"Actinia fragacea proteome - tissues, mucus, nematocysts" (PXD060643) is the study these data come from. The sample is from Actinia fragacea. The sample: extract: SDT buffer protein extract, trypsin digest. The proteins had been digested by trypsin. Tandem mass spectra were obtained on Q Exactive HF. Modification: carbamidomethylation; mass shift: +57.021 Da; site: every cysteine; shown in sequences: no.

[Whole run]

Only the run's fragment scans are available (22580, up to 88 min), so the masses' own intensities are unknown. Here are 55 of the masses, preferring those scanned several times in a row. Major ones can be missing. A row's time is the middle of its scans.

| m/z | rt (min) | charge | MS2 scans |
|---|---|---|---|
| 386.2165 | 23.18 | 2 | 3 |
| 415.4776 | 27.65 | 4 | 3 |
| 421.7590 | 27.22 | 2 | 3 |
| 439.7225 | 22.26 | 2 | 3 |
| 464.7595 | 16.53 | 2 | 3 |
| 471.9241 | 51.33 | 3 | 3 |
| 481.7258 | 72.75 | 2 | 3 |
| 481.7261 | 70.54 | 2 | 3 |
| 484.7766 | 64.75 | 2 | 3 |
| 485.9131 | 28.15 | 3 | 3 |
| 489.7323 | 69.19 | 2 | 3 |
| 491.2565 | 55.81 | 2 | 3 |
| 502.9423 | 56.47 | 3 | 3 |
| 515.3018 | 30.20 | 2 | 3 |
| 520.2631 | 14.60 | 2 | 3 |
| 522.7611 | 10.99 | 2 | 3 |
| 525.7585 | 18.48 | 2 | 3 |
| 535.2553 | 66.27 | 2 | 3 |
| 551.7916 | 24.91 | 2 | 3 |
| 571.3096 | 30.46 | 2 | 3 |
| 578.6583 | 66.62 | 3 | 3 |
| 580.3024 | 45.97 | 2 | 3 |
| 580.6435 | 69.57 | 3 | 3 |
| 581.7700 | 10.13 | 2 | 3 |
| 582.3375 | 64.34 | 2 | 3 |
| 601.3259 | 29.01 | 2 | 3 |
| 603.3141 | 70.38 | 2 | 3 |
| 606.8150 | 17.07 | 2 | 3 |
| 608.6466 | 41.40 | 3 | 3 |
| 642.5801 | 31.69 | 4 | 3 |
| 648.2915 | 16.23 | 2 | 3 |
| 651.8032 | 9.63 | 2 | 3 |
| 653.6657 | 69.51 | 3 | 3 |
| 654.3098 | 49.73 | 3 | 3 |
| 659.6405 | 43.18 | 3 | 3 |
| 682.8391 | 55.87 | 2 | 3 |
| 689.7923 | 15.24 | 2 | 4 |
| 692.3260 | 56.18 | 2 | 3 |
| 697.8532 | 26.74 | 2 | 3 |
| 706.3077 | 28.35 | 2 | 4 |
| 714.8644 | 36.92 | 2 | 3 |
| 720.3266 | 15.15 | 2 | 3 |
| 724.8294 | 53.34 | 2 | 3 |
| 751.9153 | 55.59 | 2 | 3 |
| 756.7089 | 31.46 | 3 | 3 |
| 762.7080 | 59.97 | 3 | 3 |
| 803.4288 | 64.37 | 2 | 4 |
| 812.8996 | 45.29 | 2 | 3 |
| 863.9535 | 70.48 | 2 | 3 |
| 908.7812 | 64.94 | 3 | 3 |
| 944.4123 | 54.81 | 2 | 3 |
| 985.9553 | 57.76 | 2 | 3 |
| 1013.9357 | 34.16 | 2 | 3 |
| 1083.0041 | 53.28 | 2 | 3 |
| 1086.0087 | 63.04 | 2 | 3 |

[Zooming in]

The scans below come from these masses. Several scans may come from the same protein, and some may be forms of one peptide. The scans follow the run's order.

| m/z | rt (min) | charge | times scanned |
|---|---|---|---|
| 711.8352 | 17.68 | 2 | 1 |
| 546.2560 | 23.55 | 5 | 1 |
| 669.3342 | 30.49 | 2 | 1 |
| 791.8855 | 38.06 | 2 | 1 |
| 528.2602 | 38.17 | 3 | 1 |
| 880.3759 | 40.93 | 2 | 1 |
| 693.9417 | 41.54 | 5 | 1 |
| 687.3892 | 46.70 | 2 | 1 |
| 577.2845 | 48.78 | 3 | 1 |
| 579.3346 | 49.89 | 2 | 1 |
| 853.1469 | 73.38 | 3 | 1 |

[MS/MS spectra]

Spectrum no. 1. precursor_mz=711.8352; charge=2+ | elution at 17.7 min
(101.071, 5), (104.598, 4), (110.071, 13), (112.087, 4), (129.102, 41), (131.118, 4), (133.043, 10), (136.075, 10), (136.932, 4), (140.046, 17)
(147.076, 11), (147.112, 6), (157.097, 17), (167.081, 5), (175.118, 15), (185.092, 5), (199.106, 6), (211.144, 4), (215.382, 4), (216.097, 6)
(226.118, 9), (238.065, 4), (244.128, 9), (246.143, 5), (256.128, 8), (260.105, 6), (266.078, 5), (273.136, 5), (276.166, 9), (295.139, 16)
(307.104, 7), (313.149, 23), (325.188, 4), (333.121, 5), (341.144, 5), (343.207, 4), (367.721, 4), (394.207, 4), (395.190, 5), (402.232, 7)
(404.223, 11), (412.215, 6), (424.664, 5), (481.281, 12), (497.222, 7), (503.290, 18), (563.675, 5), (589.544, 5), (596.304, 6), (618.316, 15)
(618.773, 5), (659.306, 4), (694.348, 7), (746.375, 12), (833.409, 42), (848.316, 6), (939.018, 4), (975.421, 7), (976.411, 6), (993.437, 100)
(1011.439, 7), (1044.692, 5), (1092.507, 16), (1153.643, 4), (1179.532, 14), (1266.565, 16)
Possible sequences:
#1 GVSSVCSQDVQTR [secure]
Source protein: Uncharacterized protein LOC116307484 (LOC116307484, A0A6P8J1Y3, Actinia tenebrosa)
Assignments: {"175.12": "y1", "276.17": "y2", "404.22": "y3", "503.29": "y4", "618.32": "y5", "746.38": "y6", "833.41": "y7", "993.44": "y8", "497.22": "y8 2+", "1092.51": "y9", "1179.53": "y10", "1266.57": "y11", "157.10": "b2", "244.13": "b3", "975.42": "y8-H2O", "976.41": "y8-NH3", "226.12": "b3-H2O", "313.15": "b4-H2O", "412.22": "b5-H2O", "129.10": "a2", "216.10": "internal SQ", "260.11": "internal VC", "101.07": "immonium Q", "112.09": "immonium R-NH3", "133.04": "immonium C(cam)"}

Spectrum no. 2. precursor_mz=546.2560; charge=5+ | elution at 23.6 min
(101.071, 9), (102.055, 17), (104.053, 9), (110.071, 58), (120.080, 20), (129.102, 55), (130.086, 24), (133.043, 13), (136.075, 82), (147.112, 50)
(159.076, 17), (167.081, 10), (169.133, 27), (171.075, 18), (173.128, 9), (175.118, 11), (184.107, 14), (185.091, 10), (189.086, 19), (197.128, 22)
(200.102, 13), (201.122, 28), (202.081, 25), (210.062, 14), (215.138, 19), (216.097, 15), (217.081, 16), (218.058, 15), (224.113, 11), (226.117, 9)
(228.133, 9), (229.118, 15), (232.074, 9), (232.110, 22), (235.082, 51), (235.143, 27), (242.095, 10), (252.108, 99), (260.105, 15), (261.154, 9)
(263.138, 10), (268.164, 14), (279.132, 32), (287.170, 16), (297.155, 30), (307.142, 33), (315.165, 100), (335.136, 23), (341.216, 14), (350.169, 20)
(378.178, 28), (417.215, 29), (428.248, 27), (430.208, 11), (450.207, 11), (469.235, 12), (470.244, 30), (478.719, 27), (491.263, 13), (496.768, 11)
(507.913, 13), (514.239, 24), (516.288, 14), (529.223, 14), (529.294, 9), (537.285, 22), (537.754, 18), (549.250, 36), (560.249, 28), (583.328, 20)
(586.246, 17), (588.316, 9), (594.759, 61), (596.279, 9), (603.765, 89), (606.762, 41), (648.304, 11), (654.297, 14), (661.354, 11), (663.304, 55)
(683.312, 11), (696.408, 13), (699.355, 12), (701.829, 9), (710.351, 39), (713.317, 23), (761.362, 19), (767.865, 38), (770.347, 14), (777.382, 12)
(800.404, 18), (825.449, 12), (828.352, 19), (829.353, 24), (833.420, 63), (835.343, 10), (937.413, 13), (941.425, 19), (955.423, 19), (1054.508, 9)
Possible sequences:
#1 NHPGEIHNGYSPVLDCHTAHIACK [secure]
Source protein: Elongation factor 1-alpha (LOC116294151, A0A6P8HMH9, Actinia tenebrosa)
Assignments: {"147.11": "y1", "307.14": "y2", "378.18": "y3", "491.26": "y4", "699.36": "y6", "800.40": "y7", "469.24": "y8 2+", "549.25": "y9 2+", "606.76": "y10 2+", "663.30": "y11 2+", "761.36": "y13 2+", "507.91": "y13 3+", "252.11": "b2", "648.30": "b6", "450.21": "b8 2+", "478.72": "b9 2+", "560.25": "b10 2+", "603.77": "b11 2+", "701.83": "b13 2+", "129.10": "y1-H2O", "130.09": "y1-NH3", "654.30": "y11-H2O 2+", "235.08": "b2-NH3", "594.76": "b11-H2O 2+", "955.42": "b17-H2O 2+", "224.11": "a2", "102.06": "immonium E", "110.07": "immonium H", "133.04": "immonium C(cam)", "136.08": "immonium Y"}

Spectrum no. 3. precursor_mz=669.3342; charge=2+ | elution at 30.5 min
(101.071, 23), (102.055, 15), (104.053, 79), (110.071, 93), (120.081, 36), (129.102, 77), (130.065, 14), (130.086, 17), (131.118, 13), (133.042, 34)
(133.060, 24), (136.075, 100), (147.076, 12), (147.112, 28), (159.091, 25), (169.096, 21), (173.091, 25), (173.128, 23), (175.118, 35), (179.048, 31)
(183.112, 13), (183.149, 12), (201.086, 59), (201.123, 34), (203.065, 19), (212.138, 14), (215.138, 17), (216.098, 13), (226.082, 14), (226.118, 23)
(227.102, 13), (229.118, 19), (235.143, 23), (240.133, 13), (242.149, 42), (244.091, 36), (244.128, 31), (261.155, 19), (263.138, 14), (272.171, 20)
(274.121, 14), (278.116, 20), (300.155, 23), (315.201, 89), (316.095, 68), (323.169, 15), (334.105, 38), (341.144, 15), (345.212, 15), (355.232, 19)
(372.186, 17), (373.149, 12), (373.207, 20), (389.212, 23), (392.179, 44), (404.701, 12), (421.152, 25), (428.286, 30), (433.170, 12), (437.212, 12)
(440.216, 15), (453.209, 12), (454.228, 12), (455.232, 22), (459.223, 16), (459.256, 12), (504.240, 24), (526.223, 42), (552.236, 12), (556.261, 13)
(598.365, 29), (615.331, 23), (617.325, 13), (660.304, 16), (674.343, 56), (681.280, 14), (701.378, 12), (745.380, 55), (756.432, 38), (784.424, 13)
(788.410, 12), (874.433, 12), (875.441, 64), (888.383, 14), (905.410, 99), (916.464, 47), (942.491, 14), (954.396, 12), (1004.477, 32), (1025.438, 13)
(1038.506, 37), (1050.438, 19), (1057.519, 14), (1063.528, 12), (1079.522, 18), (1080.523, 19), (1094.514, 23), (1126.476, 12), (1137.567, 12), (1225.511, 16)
Possible sequences:
#1 AEVYSSLENPTK [secure]
Source protein: Uncharacterized protein LOC116307484 (LOC116307484, A0A6P8J1Y3, Actinia tenebrosa)
Assignments: {"147.11": "y1", "345.21": "y3", "459.26": "y4", "701.38": "y6", "788.41": "y7", "875.44": "y8", "1038.51": "y9", "1137.57": "y10", "201.09": "b2", "300.16": "b3", "129.10": "y1-H2O", "130.09": "y1-NH3", "173.09": "a2", "102.06": "immonium E", "136.08": "immonium Y"}

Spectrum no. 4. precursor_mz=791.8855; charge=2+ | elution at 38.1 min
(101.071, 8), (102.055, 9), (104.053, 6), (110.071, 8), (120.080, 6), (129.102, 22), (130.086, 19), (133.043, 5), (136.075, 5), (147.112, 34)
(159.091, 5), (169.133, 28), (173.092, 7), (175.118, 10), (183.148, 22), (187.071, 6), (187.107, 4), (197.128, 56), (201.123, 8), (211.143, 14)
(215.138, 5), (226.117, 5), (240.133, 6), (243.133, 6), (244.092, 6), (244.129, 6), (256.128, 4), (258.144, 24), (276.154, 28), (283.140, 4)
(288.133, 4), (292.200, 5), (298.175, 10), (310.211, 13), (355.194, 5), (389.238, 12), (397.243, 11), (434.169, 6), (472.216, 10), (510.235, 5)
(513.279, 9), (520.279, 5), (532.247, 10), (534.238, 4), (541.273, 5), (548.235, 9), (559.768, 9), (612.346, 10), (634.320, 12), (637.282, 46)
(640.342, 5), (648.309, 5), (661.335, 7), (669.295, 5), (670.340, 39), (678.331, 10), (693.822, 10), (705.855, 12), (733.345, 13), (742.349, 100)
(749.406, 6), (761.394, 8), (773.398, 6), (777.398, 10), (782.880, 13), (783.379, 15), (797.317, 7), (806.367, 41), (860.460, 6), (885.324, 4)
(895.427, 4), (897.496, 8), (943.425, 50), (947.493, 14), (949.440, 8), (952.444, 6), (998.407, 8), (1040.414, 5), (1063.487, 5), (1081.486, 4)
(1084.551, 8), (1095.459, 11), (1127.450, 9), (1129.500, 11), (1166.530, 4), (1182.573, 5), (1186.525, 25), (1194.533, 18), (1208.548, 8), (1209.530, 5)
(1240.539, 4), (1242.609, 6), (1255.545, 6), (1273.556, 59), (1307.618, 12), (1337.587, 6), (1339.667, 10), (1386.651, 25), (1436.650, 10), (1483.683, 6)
Possible sequences:
#1 VPISGWHGDNMLEK [secure]
Source protein: Elongation factor 1-alpha (LOC116294151, A0A6P8HMH9, Actinia tenebrosa)
Assignments: {"147.11": "y1", "276.15": "y2", "389.24": "y3", "520.28": "y4", "634.32": "y5", "806.37": "y7", "943.43": "y8", "472.22": "y8 2+", "1129.50": "y9", "1186.53": "y10", "1273.56": "y11", "637.28": "y11 2+", "1386.65": "y12", "693.82": "y12 2+", "1483.68": "y13", "742.35": "y13 2+", "197.13": "b2", "310.21": "b3", "397.24": "b4", "640.34": "b6", "777.40": "b7", "949.44": "b9", "1063.49": "b10", "532.25": "b10 2+", "1194.53": "b11", "1307.62": "b12", "1436.65": "b13", "129.10": "y1-H2O", "130.09": "y1-NH3", "258.14": "y2-H2O", "1255.55": "y11-H2O", "733.35": "y13-H2O 2+", "292.20": "b3-H2O", "169.13": "a2", "612.35": "a6", "749.41": "a7", "1166.53": "a11", "782.88": "parent-H2O 2+", "183.15": "internal PI-CO", "201.12": "internal IS", "211.14": "internal PI", "215.14": "internal LE-CO", "243.13": "internal LE", "298.18": "internal PIS", "355.19": "internal PISG", "541.27": "internal PISGW", "678.33": "internal PISGWH", "102.06": "immonium E", "104.05": "immonium M", "110.07": "immonium H", "159.09": "immonium W", "783.38": "parent-H2O 2+ 13C"}

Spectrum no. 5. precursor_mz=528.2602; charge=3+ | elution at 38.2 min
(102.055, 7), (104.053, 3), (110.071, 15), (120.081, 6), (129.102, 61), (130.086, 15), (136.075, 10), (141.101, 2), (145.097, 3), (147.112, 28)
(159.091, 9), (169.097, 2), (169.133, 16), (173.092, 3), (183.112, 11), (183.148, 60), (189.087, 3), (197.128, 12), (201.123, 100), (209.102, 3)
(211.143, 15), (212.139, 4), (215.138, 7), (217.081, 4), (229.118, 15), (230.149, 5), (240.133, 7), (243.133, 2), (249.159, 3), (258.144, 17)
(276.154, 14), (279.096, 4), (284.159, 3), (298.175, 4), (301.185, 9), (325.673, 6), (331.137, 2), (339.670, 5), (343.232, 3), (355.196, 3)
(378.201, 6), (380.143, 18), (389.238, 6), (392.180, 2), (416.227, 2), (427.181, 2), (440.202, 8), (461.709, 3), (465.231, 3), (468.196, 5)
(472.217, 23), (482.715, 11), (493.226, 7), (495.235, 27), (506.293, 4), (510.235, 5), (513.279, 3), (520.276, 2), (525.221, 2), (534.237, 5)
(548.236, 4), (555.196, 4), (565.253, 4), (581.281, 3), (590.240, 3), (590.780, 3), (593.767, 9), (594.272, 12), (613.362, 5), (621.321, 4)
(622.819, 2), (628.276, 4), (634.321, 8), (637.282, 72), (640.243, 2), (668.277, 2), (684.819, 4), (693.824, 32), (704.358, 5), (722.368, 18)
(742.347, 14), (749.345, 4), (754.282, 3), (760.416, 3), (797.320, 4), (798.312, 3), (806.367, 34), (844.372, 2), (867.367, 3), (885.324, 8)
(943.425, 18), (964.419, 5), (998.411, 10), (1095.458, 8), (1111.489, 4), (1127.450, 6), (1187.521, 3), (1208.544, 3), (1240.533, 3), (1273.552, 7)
Same neutral mass as scan 4, in a different charge state and at about the same time. The peaks in common include scan 4's y5, y7, y8, y8 2+, y11, y11 2+, y12 2+ and y13 2+.
Possible sequences:
#1 VPISGWHGDNMLEK [secure]
Source protein: Elongation factor 1-alpha (LOC116294151, A0A6P8HMH9, Actinia tenebrosa)
Assignments: {"147.11": "y1", "276.15": "y2", "389.24": "y3", "520.28": "y4", "634.32": "y5", "749.35": "y6", "806.37": "y7", "943.43": "y8", "472.22": "y8 2+", "565.25": "y9 2+", "593.77": "y10 2+", "1273.55": "y11", "637.28": "y11 2+", "693.82": "y12 2+", "742.35": "y13 2+", "495.24": "y13 3+", "197.13": "b2", "129.10": "y1-H2O", "130.09": "y1-NH3", "258.14": "y2-H2O", "1111.49": "y9-H2O", "628.28": "y11-H2O 2+", "684.82": "y12-H2O 2+", "169.13": "a2", "298.18": "internal PIS", "331.14": "internal SGW", "355.20": "internal PISG", "468.20": "internal SGWH", "102.06": "immonium E", "104.05": "immonium M", "110.07": "immonium H", "159.09": "immonium W", "594.27": "y10 2+ 13C"}

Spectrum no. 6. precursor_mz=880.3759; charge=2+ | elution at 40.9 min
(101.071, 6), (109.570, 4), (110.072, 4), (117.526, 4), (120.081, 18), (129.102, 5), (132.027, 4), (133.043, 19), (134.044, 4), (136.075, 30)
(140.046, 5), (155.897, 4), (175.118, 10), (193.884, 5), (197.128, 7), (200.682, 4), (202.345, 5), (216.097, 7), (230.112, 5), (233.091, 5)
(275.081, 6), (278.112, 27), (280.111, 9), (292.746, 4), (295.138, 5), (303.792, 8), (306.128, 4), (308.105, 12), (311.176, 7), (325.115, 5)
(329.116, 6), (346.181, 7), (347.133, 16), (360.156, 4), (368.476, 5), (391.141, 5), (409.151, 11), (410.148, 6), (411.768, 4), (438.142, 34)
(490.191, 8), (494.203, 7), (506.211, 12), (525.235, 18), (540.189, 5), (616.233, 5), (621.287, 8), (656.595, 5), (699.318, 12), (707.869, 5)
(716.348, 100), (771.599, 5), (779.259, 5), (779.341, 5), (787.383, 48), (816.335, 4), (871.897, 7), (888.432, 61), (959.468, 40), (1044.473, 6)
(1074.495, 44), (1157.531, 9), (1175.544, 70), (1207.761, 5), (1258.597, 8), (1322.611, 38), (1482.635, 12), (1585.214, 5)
Possible sequences:
#1 YNCFTDATAPICGNR [secure]
Source protein: ADAM10 endopeptidase (LOC116291980, A0A6P8HQW9, Actinia tenebrosa)
Assignments: {"175.12": "y1", "346.18": "y3", "506.21": "y4", "716.35": "y6", "787.38": "y7", "888.43": "y8", "959.47": "y9", "1074.50": "y10", "1175.54": "y11", "1322.61": "y12", "1482.64": "y13", "278.11": "b2", "438.14": "b3", "699.32": "y6-NH3", "1157.53": "y11-H2O", "410.15": "a3", "275.08": "internal NC", "280.11": "internal CF-CO", "308.11": "internal CF", "391.14": "internal CFT-H2O", "409.15": "internal CFT", "120.08": "immonium F", "133.04": "immonium C(cam)", "136.08": "immonium Y", "134.04": "immonium C(cam) 13C"}

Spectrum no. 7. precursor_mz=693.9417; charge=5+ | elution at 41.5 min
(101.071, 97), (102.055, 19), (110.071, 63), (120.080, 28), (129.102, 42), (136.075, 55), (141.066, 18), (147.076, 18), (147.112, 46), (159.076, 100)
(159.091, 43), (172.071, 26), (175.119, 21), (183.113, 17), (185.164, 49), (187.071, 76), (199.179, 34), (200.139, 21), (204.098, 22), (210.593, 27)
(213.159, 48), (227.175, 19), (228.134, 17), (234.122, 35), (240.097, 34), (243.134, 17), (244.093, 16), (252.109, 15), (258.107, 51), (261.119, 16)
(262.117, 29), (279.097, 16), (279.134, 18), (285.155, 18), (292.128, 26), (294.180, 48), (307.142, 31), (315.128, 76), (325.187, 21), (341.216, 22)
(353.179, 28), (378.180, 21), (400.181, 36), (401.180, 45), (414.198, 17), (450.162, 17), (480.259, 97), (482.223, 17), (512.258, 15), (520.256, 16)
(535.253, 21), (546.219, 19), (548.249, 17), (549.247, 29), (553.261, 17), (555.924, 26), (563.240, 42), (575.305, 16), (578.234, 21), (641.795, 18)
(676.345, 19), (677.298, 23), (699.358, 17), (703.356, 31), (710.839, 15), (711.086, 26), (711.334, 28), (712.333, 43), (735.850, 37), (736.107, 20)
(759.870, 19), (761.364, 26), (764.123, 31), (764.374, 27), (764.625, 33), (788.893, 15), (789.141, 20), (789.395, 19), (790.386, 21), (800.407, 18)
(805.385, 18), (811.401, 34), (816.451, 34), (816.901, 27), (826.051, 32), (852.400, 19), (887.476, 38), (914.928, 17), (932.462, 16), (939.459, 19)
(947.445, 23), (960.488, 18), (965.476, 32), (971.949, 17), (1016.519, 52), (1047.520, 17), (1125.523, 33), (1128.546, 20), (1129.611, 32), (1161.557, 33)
Compared with scan 2, this peptide measures about 738.43 Da heavier. Shared peaks include scan 2's y1, y2, y3, y6, y7, y9 2+ and y13 2+.
Possible sequences:
#1 DAQVIVLNHPGEIHNGYSPVLDCHTAHIACK [secure]
Source protein: Elongation factor 1-alpha (LOC116294151, A0A6P8HMH9, Actinia tenebrosa)
Assignments: {"147.11": "y1", "307.14": "y2", "378.18": "y3", "699.36": "y6", "800.41": "y7", "549.25": "y9 2+", "761.36": "y13 2+", "914.93": "y16 2+", "971.95": "y17 2+", "826.05": "y22 3+", "947.45": "y25 3+", "187.07": "b2", "315.13": "b3", "414.20": "b4", "790.39": "b22 3+", "129.10": "y1-H2O", "159.08": "a2", "341.22": "internal QVI", "101.07": "immonium Q", "102.06": "immonium E", "110.07": "immonium H", "136.08": "immonium Y"}

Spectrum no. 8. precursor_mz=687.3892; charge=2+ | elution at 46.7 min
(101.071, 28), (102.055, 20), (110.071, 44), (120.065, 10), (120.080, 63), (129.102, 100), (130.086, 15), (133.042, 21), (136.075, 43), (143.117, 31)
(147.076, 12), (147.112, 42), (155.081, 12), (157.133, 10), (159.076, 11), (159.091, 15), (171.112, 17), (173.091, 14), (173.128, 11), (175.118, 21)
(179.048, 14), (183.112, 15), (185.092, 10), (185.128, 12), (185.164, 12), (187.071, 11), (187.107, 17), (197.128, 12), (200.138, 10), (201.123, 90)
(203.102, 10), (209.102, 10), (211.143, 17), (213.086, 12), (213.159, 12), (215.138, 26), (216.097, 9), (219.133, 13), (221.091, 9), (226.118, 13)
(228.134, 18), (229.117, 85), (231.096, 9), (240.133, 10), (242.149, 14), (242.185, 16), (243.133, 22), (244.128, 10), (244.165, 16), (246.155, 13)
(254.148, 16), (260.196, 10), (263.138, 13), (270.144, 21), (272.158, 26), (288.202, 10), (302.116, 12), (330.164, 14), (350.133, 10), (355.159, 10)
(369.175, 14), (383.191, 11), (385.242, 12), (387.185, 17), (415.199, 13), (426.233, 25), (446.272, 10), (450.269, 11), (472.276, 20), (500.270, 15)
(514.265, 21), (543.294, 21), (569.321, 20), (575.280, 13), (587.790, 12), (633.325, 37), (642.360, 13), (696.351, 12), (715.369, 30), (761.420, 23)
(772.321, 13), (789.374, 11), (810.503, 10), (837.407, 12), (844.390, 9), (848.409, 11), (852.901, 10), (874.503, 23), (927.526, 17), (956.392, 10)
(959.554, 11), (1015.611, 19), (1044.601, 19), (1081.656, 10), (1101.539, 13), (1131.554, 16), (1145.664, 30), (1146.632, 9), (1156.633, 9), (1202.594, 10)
Possible sequences:
#1 VETGILKP(+15.99)GMLVT [uncertain]
#2 VETGILKPGM(+15.99)LVT [uncertain]
The fragments leave the site open.
Source protein: Elongation factor 1-alpha (LOC116294151, A0A6P8HMH9, Actinia tenebrosa)
Assignments (first sequence): {"120.07": "y1", "219.13": "y2", "633.33": "y6", "761.42": "y7", "874.50": "y8", "1044.60": "y10", "1145.66": "y11", "229.12": "b2", "330.16": "b3", "387.19": "b4", "500.27": "b5", "102.06": "y1-H2O", "369.18": "b4-H2O", "569.32": "b11-H2O 2+", "201.12": "a2", "472.28": "a5", "254.15": "internal TGI-H2O", "272.16": "internal TGI", "302.12": "internal P(+15.99)GM", "385.24": "internal TGIL", "415.20": "internal P(+15.99)GML", "514.27": "internal P(+15.99)GMLV"}

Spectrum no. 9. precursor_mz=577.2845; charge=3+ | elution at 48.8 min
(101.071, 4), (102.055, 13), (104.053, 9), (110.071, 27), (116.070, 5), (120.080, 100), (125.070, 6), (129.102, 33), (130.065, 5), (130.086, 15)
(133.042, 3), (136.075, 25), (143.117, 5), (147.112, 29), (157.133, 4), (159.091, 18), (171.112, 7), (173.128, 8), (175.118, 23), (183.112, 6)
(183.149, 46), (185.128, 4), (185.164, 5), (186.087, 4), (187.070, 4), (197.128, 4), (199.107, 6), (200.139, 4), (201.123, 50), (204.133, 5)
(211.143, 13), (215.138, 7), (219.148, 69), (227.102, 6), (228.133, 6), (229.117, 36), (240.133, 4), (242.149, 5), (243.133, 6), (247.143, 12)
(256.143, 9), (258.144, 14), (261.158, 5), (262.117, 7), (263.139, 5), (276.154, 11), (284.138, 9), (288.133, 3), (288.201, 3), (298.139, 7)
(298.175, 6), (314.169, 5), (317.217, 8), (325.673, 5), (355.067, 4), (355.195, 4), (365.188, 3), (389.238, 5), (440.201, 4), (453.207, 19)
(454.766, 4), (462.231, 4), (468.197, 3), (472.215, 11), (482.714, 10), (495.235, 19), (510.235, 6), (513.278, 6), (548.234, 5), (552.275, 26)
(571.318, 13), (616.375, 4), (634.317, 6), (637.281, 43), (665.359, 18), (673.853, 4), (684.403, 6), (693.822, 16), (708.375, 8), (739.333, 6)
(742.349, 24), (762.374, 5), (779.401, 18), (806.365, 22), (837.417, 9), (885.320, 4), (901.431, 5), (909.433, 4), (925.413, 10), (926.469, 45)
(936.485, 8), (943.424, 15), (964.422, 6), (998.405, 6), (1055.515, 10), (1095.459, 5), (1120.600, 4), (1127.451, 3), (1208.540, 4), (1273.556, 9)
Against scan 5, the neutral mass is about 147.07 Da heavier. Shared peaks include that scan's y7, y8, y8 2+, y11, y11 2+, y12 2+, y13 2+ and y13 3+.
Possible sequences:
#1 FVPISGWHGDNMLEK [secure]
Source protein: Elongation factor 1-alpha (LOC116294151, A0A6P8HMH9, Actinia tenebrosa)
Assignments: {"147.11": "y1", "276.15": "y2", "389.24": "y3", "634.32": "y5", "806.37": "y7", "943.42": "y8", "472.22": "y8 2+", "1273.56": "y11", "637.28": "y11 2+", "693.82": "y12 2+", "742.35": "y13 2+", "495.24": "y13 3+", "247.14": "b2", "129.10": "y1-H2O", "130.09": "y1-NH3", "258.14": "y2-H2O", "130.07": "y2-NH3 2+", "925.41": "y8-H2O", "219.15": "a2", "298.18": "internal PIS", "355.20": "internal PISG", "468.20": "internal SGWH", "102.06": "immonium E", "104.05": "immonium M", "110.07": "immonium H", "120.08": "immonium F", "159.09": "immonium W"}

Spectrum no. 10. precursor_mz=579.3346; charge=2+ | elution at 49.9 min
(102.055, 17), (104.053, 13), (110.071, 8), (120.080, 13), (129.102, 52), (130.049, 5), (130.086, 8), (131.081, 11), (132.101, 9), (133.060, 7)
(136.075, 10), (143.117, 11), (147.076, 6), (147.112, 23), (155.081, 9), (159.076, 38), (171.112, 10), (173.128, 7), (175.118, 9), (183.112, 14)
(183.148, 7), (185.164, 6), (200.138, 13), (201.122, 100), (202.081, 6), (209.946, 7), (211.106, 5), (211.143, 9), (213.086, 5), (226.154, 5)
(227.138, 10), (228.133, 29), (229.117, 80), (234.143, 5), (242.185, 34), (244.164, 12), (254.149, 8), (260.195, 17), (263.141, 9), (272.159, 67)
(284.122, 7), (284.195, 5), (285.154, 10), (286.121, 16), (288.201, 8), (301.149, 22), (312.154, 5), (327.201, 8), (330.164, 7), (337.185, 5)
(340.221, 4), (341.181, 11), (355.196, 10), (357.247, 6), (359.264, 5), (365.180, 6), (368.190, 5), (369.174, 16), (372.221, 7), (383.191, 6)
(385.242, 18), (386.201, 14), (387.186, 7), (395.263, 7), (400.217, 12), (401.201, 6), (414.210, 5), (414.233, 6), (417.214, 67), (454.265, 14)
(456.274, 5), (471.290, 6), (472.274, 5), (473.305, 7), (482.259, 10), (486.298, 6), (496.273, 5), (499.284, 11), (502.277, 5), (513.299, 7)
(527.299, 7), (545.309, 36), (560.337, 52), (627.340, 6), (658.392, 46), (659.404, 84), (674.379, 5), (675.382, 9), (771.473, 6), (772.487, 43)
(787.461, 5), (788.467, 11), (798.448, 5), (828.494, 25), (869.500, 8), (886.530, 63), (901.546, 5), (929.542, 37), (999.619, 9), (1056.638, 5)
Possible sequences:
#1 VETGILKPGML [secure]
Source protein: Elongation factor 1-alpha (LOC116294151, A0A6P8HMH9, Actinia tenebrosa)
Assignments: {"132.10": "y1", "263.14": "y2", "417.21": "y4", "545.31": "y5", "658.39": "y6", "771.47": "y7", "828.49": "y8", "929.54": "y9", "229.12": "b2", "330.16": "b3", "387.19": "b4", "456.27": "y9-H2O 2+", "211.11": "b2-H2O", "312.15": "b3-H2O", "369.17": "b4-H2O", "482.26": "b5-H2O", "201.12": "a2", "254.15": "internal TGI-H2O", "272.16": "internal TGI", "284.20": "internal GIL", "286.12": "internal PGM", "385.24": "internal TGIL", "401.20": "internal ETGI", "102.06": "immonium E", "104.05": "immonium M"}

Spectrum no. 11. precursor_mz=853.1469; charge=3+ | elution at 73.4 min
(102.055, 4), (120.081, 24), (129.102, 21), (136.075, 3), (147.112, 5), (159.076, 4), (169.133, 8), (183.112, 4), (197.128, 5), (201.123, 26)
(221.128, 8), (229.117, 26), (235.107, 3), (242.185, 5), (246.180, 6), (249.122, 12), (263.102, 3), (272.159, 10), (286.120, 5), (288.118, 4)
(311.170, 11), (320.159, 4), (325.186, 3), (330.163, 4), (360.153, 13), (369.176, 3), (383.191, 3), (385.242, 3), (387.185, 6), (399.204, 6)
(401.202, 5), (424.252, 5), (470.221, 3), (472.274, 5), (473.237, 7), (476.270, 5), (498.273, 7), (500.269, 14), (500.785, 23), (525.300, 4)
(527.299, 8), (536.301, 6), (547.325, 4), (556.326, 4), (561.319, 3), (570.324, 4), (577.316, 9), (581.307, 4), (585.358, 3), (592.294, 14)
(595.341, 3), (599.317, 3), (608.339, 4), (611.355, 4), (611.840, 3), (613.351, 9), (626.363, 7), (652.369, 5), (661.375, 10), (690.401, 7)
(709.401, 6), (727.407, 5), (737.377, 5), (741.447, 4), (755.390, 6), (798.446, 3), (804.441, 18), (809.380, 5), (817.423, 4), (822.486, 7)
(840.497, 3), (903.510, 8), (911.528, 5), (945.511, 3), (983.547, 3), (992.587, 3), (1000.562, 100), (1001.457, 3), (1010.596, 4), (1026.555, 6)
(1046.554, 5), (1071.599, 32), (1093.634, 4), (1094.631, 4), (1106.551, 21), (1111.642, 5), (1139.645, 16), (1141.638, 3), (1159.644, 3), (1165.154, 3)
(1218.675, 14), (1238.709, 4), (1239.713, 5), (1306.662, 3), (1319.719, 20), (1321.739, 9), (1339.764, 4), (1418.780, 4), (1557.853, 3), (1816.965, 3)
Compared with scan 10, the neutral mass is about 1399.76 Da heavier. The peaks in common include scan 10's b2, b3 and b4. Moved by the same mass: scan 10's y4 to 1816.97 (y17 here).
Possible sequences:
#1 VETGILKPGMLVTFAPVNLTTEVK [secure]
Source protein: Elongation factor 1-alpha (LOC116294151, A0A6P8HMH9, Actinia tenebrosa)
Assignments: {"147.11": "y1", "246.18": "y2", "476.27": "y4", "577.32": "y5", "690.40": "y6", "804.44": "y7", "903.51": "y8", "1000.56": "y9", "500.79": "y9 2+", "1071.60": "y10", "536.30": "y10 2+", "1218.68": "y11", "1319.72": "y12", "1418.78": "y13", "1816.97": "y17", "1165.15": "y22 2+", "229.12": "b2", "330.16": "b3", "387.19": "b4", "500.27": "b5", "613.35": "b6", "741.45": "b7", "1026.56": "b10", "1139.65": "b11", "570.32": "b11 2+", "1238.71": "b12", "1339.76": "b13", "1557.85": "b15", "129.10": "y1-H2O", "527.30": "y10-H2O 2+", "369.18": "b4-H2O", "595.34": "b6-H2O", "561.32": "b11-H2O 2+", "1321.74": "b13-H2O", "661.38": "b13-H2O 2+", "201.12": "a2", "472.27": "a5", "585.36": "a6", "1111.64": "a11", "159.08": "internal TG", "169.13": "internal PV-CO", "197.13": "internal PV", "221.13": "internal TF-CO", "242.19": "internal LK", "249.12": "internal TF", "272.16": "internal TGI", "286.12": "internal PGM", "288.12": "internal ETG", "311.17": "internal PVN", "320.16": "internal TFA", "385.24": "internal TGIL", "399.20": "internal PGML", "401.20": "internal ETGI", "424.25": "internal PVNL", "498.27": "internal PGMLV", "525.30": "internal PVNLT", "599.32": "internal PGMLVT", "102.06": "immonium E", "120.08": "immonium F", "1239.71": "b12 13C"}

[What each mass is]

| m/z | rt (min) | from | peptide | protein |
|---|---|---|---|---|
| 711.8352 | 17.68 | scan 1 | GVSSVCSQDVQTR | Uncharacterized protein LOC116307484 (A0A6P8J1Y3) |
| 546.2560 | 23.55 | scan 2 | NHPGEIHNGYSPVLDCHTAHIACK | Elongation factor 1-alpha (A0A6P8HMH9) |
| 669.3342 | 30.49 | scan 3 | AEVYSSLENPTK | Uncharacterized protein LOC116307484 (A0A6P8J1Y3) |
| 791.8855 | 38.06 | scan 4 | VPISGWHGDNMLEK | Elongation factor 1-alpha (A0A6P8HMH9) |
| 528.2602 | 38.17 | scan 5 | VPISGWHGDNMLEK | Elongation factor 1-alpha (A0A6P8HMH9) |
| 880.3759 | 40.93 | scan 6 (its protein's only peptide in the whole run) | YNCFTDATAPICGNR | ADAM10 endopeptidase (A0A6P8HQW9) (rests on one peptide) |
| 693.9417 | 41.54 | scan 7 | DAQVIVLNHPGEIHNGYSPVLDCHTAHIACK | Elongation factor 1-alpha (A0A6P8HMH9) |
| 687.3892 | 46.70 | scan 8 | VETGILKP(+15.99)GMLVT (site uncertain) | Elongation factor 1-alpha (A0A6P8HMH9) |
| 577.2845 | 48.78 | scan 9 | FVPISGWHGDNMLEK | Elongation factor 1-alpha (A0A6P8HMH9) |
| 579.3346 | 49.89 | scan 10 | VETGILKPGML | Elongation factor 1-alpha (A0A6P8HMH9) |
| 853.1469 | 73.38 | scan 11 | VETGILKPGMLVTFAPVNLTTEVK | Elongation factor 1-alpha (A0A6P8HMH9) |

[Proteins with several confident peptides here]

- Scans 1 and 3: 2 peptides of Uncharacterized protein LOC116307484 (LOC116307484, A0A6P8J1Y3, Actinia tenebrosa). These scans cover residues 648-660 and 737-748 of its 909 residues.
- Scans 2, 4, 5, 7, 8, 9, 10 and 11: 7 peptides of Elongation factor 1-alpha (LOC116294151, A0A6P8HMH9, Actinia tenebrosa). These scans cover residues 198-212, 276-299 and 350-380 of its 471 residues.